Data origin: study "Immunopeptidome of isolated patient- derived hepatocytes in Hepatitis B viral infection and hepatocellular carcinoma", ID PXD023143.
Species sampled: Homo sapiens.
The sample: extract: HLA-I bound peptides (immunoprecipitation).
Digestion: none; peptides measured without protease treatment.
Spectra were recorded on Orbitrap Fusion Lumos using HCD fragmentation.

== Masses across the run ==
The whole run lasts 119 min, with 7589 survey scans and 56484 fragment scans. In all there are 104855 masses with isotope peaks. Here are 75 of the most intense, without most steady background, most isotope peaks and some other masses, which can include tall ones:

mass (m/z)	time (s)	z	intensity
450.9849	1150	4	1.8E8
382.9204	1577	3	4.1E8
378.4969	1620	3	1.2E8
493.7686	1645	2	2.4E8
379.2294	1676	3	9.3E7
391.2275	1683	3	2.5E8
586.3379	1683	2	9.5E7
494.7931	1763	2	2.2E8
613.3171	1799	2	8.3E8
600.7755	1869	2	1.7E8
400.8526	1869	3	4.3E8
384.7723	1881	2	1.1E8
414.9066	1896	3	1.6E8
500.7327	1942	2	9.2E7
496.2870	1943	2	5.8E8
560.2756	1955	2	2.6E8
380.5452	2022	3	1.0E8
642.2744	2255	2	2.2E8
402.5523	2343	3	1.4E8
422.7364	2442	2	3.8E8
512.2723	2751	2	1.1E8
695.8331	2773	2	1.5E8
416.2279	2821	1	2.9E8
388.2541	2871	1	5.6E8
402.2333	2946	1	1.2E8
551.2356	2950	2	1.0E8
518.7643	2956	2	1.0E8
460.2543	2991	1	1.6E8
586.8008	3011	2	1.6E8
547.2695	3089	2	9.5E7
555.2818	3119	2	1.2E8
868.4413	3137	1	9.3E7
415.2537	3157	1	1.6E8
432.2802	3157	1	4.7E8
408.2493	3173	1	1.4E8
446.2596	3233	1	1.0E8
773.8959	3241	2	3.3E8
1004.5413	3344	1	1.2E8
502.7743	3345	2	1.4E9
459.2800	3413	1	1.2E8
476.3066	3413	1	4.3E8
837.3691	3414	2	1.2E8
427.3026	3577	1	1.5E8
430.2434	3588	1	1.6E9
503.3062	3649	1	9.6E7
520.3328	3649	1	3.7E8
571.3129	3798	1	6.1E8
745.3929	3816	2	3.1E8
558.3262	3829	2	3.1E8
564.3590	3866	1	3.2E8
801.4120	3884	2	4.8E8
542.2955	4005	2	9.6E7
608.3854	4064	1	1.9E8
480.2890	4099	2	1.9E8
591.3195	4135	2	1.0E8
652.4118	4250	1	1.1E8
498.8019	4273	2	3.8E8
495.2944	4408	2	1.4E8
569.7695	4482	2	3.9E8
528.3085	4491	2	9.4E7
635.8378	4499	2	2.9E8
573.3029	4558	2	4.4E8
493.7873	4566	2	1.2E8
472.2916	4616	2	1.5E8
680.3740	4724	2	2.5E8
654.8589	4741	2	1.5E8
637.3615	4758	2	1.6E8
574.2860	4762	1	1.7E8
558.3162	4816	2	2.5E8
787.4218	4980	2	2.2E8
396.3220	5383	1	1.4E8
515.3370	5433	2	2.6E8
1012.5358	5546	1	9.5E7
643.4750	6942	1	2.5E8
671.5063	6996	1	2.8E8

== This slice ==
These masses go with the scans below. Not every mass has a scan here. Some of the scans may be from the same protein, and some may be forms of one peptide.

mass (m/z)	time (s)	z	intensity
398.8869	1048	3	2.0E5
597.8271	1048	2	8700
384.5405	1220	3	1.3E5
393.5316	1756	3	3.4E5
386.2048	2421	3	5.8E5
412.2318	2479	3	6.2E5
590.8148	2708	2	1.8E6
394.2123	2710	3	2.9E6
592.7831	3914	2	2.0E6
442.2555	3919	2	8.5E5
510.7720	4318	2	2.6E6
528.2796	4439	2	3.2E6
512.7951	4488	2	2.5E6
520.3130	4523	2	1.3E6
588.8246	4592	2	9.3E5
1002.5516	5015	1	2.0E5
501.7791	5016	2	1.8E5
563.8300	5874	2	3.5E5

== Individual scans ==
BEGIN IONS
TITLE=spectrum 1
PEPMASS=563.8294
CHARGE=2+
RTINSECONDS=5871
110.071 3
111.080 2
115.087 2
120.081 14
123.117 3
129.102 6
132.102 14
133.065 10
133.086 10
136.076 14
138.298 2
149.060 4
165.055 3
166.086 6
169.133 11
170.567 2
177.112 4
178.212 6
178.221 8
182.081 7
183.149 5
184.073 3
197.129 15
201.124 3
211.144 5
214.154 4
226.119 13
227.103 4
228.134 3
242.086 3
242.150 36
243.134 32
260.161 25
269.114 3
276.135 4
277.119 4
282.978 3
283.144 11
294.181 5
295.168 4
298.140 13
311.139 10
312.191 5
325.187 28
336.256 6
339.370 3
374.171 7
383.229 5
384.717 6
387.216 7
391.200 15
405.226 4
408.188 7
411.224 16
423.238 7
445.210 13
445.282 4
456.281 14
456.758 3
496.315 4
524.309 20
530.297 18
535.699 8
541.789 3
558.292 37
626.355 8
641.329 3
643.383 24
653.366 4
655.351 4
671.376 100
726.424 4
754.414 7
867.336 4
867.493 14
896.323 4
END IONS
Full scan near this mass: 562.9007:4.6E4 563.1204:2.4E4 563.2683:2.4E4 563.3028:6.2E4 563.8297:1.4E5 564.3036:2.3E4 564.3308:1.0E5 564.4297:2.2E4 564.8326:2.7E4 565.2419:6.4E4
Shortlist:
- FPEALIPVQL - high
Source protein: Sarcoplasmic/endoplasmic reticulum calcium ATPase 2 (ATP2A2, P16615)
Annotation: 132.102: y1, 260.161: y2, 456.281: y4, 374.171: b3, 445.210: b4, 558.292: b5, 671.376: b6, 867.493: b8, 242.150: y2-H2O, 243.134: y2-NH3, 653.366: b6-H2O, 530.297: a5, 643.383: a6, 298.140: int PEA, 325.187: int PVQ, 411.224: int PEAL, 524.309: int PEALI, 120.081: Imm-F

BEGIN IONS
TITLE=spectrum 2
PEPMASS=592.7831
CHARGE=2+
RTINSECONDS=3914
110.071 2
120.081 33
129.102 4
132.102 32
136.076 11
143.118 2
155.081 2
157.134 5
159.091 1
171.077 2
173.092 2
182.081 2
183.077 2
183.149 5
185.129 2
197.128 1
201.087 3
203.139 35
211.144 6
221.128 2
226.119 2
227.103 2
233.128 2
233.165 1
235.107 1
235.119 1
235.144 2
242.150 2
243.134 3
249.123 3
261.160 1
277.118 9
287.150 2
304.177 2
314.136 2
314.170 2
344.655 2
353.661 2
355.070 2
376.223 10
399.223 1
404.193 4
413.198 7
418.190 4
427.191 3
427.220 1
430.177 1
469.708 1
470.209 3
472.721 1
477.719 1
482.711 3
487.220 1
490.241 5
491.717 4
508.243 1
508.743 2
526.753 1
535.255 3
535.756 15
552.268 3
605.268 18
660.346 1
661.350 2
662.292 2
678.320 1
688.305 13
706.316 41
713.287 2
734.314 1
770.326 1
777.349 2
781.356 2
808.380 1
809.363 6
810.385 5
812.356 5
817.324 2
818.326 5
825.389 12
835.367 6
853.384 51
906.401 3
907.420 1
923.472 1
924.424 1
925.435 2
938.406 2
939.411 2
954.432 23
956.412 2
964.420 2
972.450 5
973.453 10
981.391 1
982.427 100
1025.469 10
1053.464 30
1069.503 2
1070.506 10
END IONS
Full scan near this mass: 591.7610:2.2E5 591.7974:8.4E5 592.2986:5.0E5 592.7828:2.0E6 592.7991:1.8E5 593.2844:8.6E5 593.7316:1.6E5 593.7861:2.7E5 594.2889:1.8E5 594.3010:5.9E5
Shortlist:
- FRADDTFEAL - high
Source protein: Elongin-B (ELOB, Q15370)
Annotation: 132.102: y1, 203.139: y2, 304.177: b2, 490.241: b4, 605.268: b5, 706.316: b6, 353.661: b6++, 853.384: b7, 427.191: b7++, 982.427: b8, 491.717: b8++, 1053.464: b9, 185.129: y2-H2O, 314.170: y3-H2O, 287.150: b2-NH3, 688.305: b6-H2O, 344.655: b6-H2O++, 835.367: b7-H2O, 418.190: b7-H2O++, 964.420: b8-H2O, 482.711: b8-H2O++, 678.320: a6, 825.389: a7, 954.432: a8, 1025.469: a9, 173.092: int EA-CO, 183.077: int EA-H2O, 201.087: int EA, 221.128: int TF-CO, 249.123: int TF, 277.118: int FE, 120.081: Imm-F

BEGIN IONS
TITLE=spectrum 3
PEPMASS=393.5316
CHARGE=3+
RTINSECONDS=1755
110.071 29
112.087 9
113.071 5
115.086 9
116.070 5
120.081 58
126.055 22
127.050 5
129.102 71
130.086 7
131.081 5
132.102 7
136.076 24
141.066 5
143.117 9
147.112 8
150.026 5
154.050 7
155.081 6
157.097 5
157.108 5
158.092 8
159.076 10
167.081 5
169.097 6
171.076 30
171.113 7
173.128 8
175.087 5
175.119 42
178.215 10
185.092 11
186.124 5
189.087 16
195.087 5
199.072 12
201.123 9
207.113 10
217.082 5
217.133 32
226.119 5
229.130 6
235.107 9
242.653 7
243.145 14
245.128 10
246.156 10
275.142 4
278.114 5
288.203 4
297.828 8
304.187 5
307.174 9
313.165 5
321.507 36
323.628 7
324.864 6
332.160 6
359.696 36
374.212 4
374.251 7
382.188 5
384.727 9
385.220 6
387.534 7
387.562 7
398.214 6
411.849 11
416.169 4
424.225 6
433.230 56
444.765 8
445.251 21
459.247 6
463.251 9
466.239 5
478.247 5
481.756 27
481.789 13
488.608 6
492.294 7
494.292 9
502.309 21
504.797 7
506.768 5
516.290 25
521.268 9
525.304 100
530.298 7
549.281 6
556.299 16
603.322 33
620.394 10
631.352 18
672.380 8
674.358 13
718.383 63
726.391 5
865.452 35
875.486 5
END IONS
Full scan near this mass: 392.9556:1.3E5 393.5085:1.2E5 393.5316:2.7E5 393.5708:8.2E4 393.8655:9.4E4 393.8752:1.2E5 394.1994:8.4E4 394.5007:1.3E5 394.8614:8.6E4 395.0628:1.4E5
Shortlist:
- ESPFSEQKRA - high
Source protein: Glycine dehydrogenase (decarboxylating), mitochondrial (GLDC, P23378)
Annotation: 246.156: y2, 374.251: y3, 502.309: y4, 631.352: y5, 718.383: y6, 359.696: y6++, 865.452: y7, 433.230: y7++, 481.756: y8++, 321.507: y8+++, 217.082: b2, 229.130: y2-NH3, 243.145: y4-NH3++, 307.174: y5-H2O++, 424.225: y7-H2O++, 199.072: b2-H2O, 189.087: a2, 332.160: int SPF, 112.087: Imm-R-NH3, 120.081: Imm-F

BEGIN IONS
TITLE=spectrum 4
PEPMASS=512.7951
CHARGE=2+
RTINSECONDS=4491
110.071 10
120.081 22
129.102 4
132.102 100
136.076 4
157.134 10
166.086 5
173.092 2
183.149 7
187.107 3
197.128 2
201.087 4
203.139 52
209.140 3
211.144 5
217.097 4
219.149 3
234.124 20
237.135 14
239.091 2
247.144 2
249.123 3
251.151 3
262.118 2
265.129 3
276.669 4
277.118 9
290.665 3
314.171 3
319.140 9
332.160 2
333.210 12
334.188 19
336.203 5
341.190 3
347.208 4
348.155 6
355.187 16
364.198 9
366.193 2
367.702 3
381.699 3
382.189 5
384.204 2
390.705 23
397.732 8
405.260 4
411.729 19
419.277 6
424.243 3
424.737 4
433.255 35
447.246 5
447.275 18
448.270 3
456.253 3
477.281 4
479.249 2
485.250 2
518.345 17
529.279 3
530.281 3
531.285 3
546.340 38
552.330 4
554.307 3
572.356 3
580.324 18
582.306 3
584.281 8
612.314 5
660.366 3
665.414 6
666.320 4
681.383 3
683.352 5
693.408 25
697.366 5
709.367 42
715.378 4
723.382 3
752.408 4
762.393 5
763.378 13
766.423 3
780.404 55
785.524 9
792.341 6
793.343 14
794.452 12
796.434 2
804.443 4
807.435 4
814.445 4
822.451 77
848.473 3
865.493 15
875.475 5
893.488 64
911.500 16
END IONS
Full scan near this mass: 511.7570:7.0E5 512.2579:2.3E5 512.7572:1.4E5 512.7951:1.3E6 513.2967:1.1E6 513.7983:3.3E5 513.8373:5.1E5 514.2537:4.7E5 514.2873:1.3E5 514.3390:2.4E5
Shortlist:
- LPVHVFEAL - high
Source protein: mRNA (2'-O-methyladenosine-N(6)-)-methyltransferase (PCIF1, Q9H4Z3)
Annotation: 132.102: y1, 203.139: y2, 479.249: y4, 715.378: y6, 814.445: y7, 911.500: y8, 456.253: y8++, 211.144: b2, 447.275: b4, 546.340: b5, 693.408: b6, 347.208: b6++, 822.451: b7, 411.729: b7++, 893.488: b8, 447.246: b8++, 314.171: y3-H2O, 697.366: y6-H2O, 796.434: y7-H2O, 804.443: b7-H2O, 875.475: b8-H2O, 183.149: a2, 419.277: a4, 518.345: a5, 665.414: a6, 794.452: a7, 865.493: a8, 173.092: int EA-CO, 197.128: int PV, 201.087: int EA, 209.140: int VH-CO, 219.149: int VF-CO, 237.135: int VH, 247.144: int VF, 249.123: int FE-CO, 277.118: int FE, 334.188: int PVH, 336.203: int VHV, 348.155: int FEA, 384.204: int HVF, 433.255: int PVHV, 580.324: int PVHVF, 709.367: int PVHVFE, 110.071: Imm-H, 120.081: Imm-F

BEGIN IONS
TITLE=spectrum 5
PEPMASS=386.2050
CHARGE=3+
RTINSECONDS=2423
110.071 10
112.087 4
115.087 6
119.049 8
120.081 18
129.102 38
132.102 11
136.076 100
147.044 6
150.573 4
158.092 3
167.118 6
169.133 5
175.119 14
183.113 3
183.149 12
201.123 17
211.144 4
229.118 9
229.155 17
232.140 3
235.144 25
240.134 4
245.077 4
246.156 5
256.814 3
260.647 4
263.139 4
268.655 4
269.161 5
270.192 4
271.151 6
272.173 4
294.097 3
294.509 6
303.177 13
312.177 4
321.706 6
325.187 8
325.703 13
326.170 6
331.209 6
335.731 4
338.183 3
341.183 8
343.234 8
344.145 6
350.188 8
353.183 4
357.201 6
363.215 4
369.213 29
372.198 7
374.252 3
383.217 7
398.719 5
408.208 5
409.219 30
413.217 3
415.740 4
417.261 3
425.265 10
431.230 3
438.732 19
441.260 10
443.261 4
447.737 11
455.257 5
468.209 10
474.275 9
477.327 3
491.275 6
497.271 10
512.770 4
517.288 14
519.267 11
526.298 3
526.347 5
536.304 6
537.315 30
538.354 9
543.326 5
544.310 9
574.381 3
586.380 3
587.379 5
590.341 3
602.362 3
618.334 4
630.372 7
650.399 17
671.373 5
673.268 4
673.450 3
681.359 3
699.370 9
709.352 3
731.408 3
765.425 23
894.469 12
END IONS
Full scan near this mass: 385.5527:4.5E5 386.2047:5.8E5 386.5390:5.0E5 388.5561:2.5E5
Shortlist:
- YVEDLKARY - high
Source protein: Pre-mRNA-processing factor 40 homolog A (PRPF40A, O75400)
Annotation: 338.183: y2, 409.219: y3, 537.315: y4, 269.161: y4++, 650.399: y5, 325.703: y5++, 765.425: y6, 383.217: y6++, 894.469: y7, 447.737: y7++, 497.271: y8++, 263.139: b2, 260.647: y4-NH3++, 438.732: y7-H2O++, 235.144: a2, 344.145: int VED, 112.087: Imm-R-NH3, 136.076: Imm-Y

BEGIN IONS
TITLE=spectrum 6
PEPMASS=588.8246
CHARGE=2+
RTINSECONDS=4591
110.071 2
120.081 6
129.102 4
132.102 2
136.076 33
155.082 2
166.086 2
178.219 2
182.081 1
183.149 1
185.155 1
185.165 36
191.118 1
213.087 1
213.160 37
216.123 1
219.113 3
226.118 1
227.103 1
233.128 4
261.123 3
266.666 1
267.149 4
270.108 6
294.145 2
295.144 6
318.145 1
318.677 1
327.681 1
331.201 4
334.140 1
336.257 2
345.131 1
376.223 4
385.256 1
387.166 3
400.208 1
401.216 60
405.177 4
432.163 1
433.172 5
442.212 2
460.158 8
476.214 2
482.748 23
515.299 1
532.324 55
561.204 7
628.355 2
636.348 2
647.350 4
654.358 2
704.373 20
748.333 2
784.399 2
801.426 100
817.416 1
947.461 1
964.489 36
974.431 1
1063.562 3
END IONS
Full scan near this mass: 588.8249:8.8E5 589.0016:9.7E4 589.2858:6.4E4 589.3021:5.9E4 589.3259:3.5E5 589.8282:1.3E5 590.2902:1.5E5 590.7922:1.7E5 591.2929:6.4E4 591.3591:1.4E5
Shortlist:
- LVYPGDPLRF - high
Source protein: tRNA-splicing endonuclease subunit Sen34 (TSEN34, Q9BSV6)
Annotation: 166.086: y1, 532.324: y4, 647.350: y5, 704.373: y6, 801.426: y7, 401.216: y7++, 964.489: y8, 482.748: y8++, 1063.562: y9, 213.160: b2, 376.223: b3, 515.299: y4-NH3, 784.399: y7-NH3, 947.461: y8-NH3, 185.165: a2, 155.082: int PG, 213.087: int DP, 233.128: int YP-CO, 261.123: int YP, 270.108: int PGD, 318.145: int YPG, 433.172: int YPGD, 636.348: int PGDPLR, 120.081: Imm-F, 136.076: Imm-Y

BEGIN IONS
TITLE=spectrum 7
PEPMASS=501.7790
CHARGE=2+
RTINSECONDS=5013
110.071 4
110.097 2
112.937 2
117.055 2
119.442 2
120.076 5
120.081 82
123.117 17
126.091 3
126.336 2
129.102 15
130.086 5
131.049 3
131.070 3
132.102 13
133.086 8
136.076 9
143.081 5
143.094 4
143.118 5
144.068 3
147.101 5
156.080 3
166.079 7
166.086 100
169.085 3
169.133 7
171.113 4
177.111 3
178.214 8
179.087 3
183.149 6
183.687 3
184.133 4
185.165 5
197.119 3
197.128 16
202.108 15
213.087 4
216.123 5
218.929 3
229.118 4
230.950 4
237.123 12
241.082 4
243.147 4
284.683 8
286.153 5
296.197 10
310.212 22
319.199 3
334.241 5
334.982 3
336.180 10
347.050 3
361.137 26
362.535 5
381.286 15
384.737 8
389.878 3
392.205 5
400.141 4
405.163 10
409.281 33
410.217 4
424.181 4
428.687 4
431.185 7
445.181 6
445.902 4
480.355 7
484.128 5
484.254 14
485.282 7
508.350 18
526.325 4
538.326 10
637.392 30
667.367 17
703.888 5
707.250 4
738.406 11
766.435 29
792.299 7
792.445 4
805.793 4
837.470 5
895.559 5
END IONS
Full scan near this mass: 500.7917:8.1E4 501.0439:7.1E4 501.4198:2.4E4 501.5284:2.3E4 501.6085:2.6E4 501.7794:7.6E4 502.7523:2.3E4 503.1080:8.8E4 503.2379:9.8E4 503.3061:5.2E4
Shortlist:
- VPVLVEEAF - high
Source protein: Protein flightless-1 homolog (FLII, Q13045)
Annotation: 166.086: y1, 237.123: y2, 197.128: b2, 296.197: b3, 409.281: b4, 508.350: b5, 637.392: b6, 766.435: b7, 837.470: b8, 169.133: a2, 381.286: a4, 480.355: a5, 229.118: int VE, 310.212: int PVL, 538.326: int PVLVE, 667.367: int PVLVEE, 120.081: Imm-F

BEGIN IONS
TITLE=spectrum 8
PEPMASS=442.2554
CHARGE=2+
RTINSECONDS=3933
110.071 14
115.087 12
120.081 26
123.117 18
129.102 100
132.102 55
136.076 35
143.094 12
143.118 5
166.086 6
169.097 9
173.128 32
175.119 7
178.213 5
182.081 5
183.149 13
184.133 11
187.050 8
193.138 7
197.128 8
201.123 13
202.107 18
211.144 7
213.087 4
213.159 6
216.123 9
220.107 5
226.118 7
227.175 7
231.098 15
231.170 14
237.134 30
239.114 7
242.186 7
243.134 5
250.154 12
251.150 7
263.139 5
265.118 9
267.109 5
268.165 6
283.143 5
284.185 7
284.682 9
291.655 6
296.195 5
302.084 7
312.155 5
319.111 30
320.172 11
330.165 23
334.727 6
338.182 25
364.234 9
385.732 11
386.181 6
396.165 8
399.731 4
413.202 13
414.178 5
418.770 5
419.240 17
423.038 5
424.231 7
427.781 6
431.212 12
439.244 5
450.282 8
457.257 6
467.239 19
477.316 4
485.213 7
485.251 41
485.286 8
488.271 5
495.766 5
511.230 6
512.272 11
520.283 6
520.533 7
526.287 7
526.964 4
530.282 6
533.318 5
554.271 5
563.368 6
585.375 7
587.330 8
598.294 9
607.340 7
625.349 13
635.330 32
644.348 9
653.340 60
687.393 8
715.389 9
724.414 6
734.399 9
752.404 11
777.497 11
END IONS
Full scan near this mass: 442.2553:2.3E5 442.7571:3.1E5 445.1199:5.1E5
Shortlist:
- VHTFPAVL - fairly high
Source protein: Immunoglobulin gamma-1 heavy chain (P0DOX5) (or a close relative)
Annotation: 132.102: y1, 231.170: y2, 237.134: b2, 338.182: b3, 485.251: b4, 291.655: b5++, 653.340: b6, 752.404: b7, 213.159: y2-H2O, 320.172: b3-H2O, 467.239: b4-H2O, 635.330: b6-H2O, 734.399: b7-H2O, 457.257: a4, 625.349: a6, 724.414: a7, 268.165: int PAV, 386.181: int HTF, 110.071: Imm-H, 120.081: Imm-F

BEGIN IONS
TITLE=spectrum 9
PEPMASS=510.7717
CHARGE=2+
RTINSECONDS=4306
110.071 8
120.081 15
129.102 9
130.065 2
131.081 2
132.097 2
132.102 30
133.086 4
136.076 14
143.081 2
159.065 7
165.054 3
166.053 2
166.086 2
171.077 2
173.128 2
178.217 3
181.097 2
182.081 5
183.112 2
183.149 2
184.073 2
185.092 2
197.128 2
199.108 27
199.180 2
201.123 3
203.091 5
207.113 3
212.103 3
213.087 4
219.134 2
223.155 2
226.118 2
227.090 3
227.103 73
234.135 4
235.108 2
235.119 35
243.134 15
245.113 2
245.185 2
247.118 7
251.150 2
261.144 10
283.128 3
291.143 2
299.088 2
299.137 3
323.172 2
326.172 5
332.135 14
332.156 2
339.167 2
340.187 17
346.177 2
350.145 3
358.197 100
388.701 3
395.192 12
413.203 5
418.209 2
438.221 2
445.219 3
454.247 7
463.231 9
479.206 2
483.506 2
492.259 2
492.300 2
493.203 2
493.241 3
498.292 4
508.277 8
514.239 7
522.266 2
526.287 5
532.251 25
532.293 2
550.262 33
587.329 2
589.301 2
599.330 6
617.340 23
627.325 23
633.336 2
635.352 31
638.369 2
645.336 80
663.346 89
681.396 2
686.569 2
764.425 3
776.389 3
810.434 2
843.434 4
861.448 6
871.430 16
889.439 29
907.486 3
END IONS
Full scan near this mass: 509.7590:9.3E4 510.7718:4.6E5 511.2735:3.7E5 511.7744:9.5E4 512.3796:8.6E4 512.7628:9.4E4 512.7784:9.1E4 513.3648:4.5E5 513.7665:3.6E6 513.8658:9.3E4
Shortlist:
- HPDLSIPEL - high
Source protein: Afamin (AFM, P43652)
Annotation: 132.102: y1, 261.144: y2, 358.197: y3, 235.119: b2, 350.145: b3, 463.231: b4, 550.262: b5, 663.346: b6, 889.439: b8, 243.134: y2-H2O, 340.187: y3-H2O, 332.135: b3-H2O, 532.251: b5-H2O, 645.336: b6-H2O, 323.172: b6-H2O++, 871.430: b8-H2O, 522.266: a5, 635.352: a6, 861.448: a8, 173.128: int LS-CO, 183.112: int LS-H2O, 185.092: int PD-CO, 199.108: int PE-CO, 201.123: int LS, 213.087: int PD, 227.103: int PE, 326.172: int PDL, 413.203: int PDLS, 526.287: int PDLSI, 110.071: Imm-H

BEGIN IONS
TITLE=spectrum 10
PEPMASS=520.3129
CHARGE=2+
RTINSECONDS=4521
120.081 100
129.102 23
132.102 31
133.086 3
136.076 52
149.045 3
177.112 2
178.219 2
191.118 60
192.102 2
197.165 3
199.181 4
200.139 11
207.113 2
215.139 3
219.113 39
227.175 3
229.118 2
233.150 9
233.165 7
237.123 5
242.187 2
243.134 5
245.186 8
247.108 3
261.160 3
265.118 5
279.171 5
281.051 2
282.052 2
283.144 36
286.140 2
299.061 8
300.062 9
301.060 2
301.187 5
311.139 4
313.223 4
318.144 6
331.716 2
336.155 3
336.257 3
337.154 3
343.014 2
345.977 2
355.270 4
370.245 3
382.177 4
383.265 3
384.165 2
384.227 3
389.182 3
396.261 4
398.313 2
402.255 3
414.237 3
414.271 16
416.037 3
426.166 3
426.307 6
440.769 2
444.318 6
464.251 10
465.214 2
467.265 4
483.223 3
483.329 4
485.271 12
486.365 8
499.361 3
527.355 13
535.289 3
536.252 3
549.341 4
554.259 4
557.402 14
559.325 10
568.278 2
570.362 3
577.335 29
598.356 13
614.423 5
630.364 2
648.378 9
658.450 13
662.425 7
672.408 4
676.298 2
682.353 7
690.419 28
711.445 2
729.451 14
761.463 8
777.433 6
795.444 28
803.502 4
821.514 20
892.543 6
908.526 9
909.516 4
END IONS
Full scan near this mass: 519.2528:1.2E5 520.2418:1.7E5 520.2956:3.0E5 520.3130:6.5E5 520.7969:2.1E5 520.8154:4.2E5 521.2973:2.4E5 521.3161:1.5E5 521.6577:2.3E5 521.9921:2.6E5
Shortlist:
- FAYTAKLIL - low
- FAYTAKLLL - low
Source protein: Transcription regulator protein BACH1 (BACH1, O14867) (or a close relative)
Annotation for the leading candidate: 132.102: y1, 245.186: y2, 486.365: y4, 557.402: y5, 658.450: y6, 821.514: y7, 892.543: y8, 219.113: b2, 382.177: b3, 483.223: b4, 554.259: b5, 682.353: b6, 795.444: b7, 908.526: b8, 227.175: y2-H2O, 803.502: y7-H2O, 402.255: y7-H2O++, 465.214: b4-H2O, 536.252: b5-H2O, 777.433: b7-H2O, 191.118: a2, 200.139: int AK, 237.123: int YT-CO, 242.187: int KL, 247.108: int YT-H2O, 265.118: int YT, 301.187: int TAK, 313.223: int AKL, 318.144: int AYT-H2O, 336.155: int AYT, 355.270: int KLI, 414.271: int TAKL, 426.307: int AKLI, 464.251: int YTAK, 120.081: Imm-F, 136.076: Imm-Y

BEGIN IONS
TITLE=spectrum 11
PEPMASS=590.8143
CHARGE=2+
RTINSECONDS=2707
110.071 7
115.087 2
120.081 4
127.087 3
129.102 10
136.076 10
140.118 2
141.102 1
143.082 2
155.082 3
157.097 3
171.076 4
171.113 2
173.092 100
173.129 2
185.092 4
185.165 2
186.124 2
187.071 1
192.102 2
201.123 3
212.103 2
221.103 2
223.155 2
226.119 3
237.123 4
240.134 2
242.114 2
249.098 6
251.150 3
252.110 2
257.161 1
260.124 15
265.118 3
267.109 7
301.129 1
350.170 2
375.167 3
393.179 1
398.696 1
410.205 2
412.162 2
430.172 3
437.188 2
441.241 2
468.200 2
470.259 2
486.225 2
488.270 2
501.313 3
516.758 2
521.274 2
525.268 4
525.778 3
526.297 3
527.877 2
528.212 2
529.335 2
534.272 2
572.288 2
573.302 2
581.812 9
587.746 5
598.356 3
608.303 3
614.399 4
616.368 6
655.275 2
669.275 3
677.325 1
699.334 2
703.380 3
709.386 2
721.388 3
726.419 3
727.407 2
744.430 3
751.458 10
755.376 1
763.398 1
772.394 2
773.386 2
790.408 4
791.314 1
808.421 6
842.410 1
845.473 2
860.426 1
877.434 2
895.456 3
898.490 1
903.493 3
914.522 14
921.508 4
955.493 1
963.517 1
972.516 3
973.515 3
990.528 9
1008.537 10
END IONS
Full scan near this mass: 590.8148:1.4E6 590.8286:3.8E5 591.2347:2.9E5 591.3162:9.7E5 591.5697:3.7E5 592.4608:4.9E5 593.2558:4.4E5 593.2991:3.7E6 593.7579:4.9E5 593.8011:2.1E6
Shortlist:
- YTQKSLSLSPG - high
Source protein: Immunoglobulin gamma-1 heavy chain (P0DOX5)
Annotation: 173.092: y2, 260.124: y3, 265.118: b2, 393.179: b3, 521.274: b4, 608.303: b5, 721.388: b6, 808.421: b7, 921.508: b8, 1008.537: b9, 155.082: y2-H2O, 242.114: y3-H2O, 375.167: b3-H2O, 703.380: b6-H2O, 790.408: b7-H2O, 903.493: b8-H2O, 990.528: b9-H2O, 237.123: a2, 581.812: p-H2O++, 157.097: int SP-CO, 173.129: int SL-CO, 185.092: int SP, 201.123: int SL, 257.161: int QK, 136.076: Imm-Y

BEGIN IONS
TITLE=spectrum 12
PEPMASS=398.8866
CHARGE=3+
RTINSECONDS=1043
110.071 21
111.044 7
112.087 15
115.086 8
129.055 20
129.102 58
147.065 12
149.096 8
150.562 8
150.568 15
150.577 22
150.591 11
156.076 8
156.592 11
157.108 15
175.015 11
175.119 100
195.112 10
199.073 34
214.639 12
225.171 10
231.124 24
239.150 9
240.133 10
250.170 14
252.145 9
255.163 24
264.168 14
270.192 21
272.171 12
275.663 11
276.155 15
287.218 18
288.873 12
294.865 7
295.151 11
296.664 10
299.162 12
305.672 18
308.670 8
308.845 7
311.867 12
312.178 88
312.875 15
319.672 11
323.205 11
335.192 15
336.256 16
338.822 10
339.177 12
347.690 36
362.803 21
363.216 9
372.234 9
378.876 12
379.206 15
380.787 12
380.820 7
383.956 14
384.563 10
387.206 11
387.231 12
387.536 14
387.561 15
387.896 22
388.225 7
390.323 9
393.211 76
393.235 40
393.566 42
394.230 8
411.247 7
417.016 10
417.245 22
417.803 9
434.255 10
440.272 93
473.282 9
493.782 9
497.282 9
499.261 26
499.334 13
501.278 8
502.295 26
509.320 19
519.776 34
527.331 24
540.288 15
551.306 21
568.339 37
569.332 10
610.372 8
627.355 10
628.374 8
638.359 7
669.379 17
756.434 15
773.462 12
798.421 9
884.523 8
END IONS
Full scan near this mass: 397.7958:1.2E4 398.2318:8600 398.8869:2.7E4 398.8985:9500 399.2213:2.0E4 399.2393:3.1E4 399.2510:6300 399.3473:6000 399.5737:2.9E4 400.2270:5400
Shortlist:
- RSKEHERPR - high
Source protein: Protein flightless-1 homolog (FLII, Q13045)
Annotation: 175.119: y1, 272.171: y2, 214.639: y3++, 347.690: y5++, 519.776: y8++, 372.234: b3, 501.278: b4, 319.672: b5++, 157.108: y1-H2O, 411.247: y3-NH3, 540.288: y4-NH3, 339.177: y5-NH3++, 473.282: a4, 393.211: p-NH3+++, 110.071: Imm-H, 112.087: Imm-R-NH3
Probable second peptide in the scan: RLKETQKHR/3 at m/z 399.24, with 270.192: b2, 312.178: y2, 440.272: y3, 527.331: b4, 628.374: b5, 669.379: y5, 756.434: b6, 798.421: y6

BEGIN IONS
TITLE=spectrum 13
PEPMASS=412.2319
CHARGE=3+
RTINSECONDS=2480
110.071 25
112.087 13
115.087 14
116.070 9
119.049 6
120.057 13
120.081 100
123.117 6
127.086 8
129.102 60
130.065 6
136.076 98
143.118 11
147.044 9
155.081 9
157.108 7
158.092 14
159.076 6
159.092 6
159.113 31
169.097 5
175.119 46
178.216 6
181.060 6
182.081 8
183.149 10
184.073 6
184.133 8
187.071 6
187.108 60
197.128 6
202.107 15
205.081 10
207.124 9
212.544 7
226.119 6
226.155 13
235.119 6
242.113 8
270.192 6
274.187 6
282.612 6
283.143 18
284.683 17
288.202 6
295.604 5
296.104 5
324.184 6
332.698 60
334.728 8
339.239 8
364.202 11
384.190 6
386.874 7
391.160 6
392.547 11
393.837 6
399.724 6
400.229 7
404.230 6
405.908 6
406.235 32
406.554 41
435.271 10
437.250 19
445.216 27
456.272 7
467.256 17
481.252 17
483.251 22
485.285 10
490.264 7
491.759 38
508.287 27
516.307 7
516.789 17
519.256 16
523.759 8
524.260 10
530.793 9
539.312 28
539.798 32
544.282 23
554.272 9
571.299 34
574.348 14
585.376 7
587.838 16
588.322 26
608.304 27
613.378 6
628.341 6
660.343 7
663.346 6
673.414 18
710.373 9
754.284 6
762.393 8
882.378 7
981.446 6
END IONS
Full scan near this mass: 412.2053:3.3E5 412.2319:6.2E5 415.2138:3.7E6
Shortlist:
- RLWDRAYVR - high
Source protein: Reticulophagy regulator 3 (RETREG3, Q86VR2)
Annotation: 175.119: y1, 274.187: y2, 437.250: y3, 508.287: y4, 332.698: y5++, 483.251: y7++, 539.798: y8++, 270.192: b2, 456.272: b3, 571.299: b4, 364.202: b5++, 399.724: b6++, 481.252: b7++, 530.793: b8++, 157.108: y1-H2O, 158.092: y1-NH3, 324.184: y5-NH3++, 762.393: y6-NH3, 127.086: b2-NH3++, 554.272: b4-NH3, 710.373: b5-NH3, 406.554: p-NH3+++, 112.087: Imm-R-NH3, 136.076: Imm-Y, 159.092: Imm-W

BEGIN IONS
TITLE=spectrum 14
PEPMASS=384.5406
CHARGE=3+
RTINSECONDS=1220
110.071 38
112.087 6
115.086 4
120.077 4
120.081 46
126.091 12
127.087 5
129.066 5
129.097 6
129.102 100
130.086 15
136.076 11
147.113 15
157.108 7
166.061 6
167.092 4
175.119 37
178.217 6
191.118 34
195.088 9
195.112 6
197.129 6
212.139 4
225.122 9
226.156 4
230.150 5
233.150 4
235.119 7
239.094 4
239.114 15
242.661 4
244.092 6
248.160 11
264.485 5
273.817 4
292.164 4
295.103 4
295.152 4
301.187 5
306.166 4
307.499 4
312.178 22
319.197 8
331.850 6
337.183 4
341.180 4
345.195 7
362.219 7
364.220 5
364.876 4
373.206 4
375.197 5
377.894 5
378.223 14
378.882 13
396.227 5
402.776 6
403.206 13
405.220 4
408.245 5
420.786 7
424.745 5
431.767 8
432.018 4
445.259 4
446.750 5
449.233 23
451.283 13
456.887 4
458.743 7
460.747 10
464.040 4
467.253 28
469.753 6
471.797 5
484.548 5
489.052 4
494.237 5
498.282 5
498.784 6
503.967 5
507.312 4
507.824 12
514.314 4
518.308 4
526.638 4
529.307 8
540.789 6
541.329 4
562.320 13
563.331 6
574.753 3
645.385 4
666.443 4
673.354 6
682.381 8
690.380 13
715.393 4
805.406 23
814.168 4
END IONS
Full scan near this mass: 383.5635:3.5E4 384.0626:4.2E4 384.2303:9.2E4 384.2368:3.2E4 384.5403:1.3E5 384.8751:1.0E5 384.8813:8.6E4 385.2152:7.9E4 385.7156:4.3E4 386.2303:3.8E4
Shortlist:
- AFKDQIHHR - high
Source protein: Formimidoyltransferase-cyclodeaminase (FTCD, O95954)
Annotation: 175.119: y1, 312.178: y2, 449.233: y3, 225.122: y3++, 562.320: y4, 690.380: y5, 805.406: y6, 403.206: y6++, 467.253: y7++, 540.789: y8++, 157.108: y1-H2O, 295.152: y2-NH3, 673.354: y5-NH3, 337.183: y5-NH3++, 458.743: y7-NH3++, 191.118: a2, 494.237: int DQIH, 110.071: Imm-H, 112.087: Imm-R-NH3, 120.081: Imm-F

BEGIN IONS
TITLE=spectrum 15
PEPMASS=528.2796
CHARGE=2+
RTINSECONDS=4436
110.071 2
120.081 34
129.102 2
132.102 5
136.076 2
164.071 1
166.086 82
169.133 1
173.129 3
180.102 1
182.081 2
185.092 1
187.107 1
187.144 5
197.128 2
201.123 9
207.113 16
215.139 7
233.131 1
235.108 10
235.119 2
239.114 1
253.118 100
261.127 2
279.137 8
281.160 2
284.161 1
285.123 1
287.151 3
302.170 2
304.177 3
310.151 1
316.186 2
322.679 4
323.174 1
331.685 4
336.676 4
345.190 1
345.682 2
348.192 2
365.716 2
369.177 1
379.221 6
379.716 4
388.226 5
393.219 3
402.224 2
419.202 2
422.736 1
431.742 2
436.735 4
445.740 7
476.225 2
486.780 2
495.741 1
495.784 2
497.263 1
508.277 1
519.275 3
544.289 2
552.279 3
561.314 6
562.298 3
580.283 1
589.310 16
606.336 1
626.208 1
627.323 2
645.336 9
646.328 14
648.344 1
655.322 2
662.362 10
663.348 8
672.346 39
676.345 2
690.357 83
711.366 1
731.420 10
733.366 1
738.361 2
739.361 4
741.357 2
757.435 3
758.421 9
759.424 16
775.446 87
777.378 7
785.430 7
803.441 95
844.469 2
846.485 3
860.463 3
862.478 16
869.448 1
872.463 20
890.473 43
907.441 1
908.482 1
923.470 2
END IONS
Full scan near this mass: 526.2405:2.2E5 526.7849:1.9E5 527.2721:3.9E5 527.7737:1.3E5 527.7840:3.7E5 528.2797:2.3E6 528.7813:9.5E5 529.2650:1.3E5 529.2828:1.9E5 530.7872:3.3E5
Shortlist:
- FRDGLTISF - high
Source protein: Ubiquitin carboxyl-terminal hydrolase 9X (USP9X, Q93008) (or a close relative)
Annotation: 166.086: y1, 253.118: y2, 908.482: y8, 304.177: b2, 419.202: b3, 476.225: b4, 589.310: b5, 690.357: b6, 345.682: b6++, 803.441: b7, 402.224: b7++, 890.473: b8, 445.740: b8++, 235.108: y2-H2O, 348.192: y3-H2O, 287.151: b2-NH3, 672.346: b6-H2O, 336.676: b6-H2O++, 785.430: b7-H2O, 393.219: b7-H2O++, 872.463: b8-H2O, 436.735: b8-H2O++, 561.314: a5, 662.362: a6, 775.446: a7, 862.478: a8, 519.275: p-H2O++, 173.129: int IS-CO, 187.144: int LT-CO, 197.128: int LT-H2O, 201.123: int IS, 215.139: int LT, 284.161: int TIS-H2O, 302.170: int TIS, 120.081: Imm-F
Probable second peptide in the scan: THALEWPSL/2 at m/z 527.27, with 132.102: y1, 239.114: b2, 310.151: b3, 316.186: y3, 552.279: b5, 738.361: b6

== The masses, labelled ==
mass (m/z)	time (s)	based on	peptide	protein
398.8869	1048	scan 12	RSKEHERPR	FLII
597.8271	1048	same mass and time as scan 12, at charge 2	RSKEHERPR	FLII
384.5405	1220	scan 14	AFKDQIHHR	FTCD
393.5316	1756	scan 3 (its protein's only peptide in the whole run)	ESPFSEQKRA	GLDC (rests on one peptide)
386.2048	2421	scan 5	YVEDLKARY	PRPF40A
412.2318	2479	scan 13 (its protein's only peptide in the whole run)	RLWDRAYVR	RETREG3 (rests on one peptide)
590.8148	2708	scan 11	YTQKSLSLSPG	Immunoglobulin gamma-1 heavy chain (P0DOX5)
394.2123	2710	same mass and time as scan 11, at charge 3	YTQKSLSLSPG	Immunoglobulin gamma-1 heavy chain (P0DOX5)
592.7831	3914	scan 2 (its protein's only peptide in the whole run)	FRADDTFEAL	ELOB (rests on one peptide)
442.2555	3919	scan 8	VHTFPAVL	Immunoglobulin gamma-1 heavy chain (P0DOX5) (or a close relative)
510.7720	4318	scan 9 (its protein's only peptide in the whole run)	HPDLSIPEL	AFM (rests on one peptide)
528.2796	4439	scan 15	FRDGLTISF	USP9X (or a close relative)
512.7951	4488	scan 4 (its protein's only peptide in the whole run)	LPVHVFEAL	PCIF1 (rests on one peptide)
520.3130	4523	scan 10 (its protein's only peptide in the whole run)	FAYTAKLIL (I or L uncertain)	BACH1 (or a close relative) (rests on one peptide)
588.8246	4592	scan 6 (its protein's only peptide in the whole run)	LVYPGDPLRF	TSEN34 (rests on one peptide)
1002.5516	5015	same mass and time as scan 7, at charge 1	VPVLVEEAF	FLII
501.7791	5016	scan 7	VPVLVEEAF	FLII
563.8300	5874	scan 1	FPEALIPVQL	ATP2A2

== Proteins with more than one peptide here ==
- Scans 7 and 12: 2 peptides of Protein flightless-1 homolog (FLII, Q13045). These scans cover residues 510-518 and 1232-1240 of its 1269 residues.
- Scans 8 and 11: 2 peptides of Immunoglobulin gamma-1 heavy chain (P0DOX5). These scans cover residues 169-176 and 438-448 of its 449 residues. 1 of the peptides could also come from a close relative.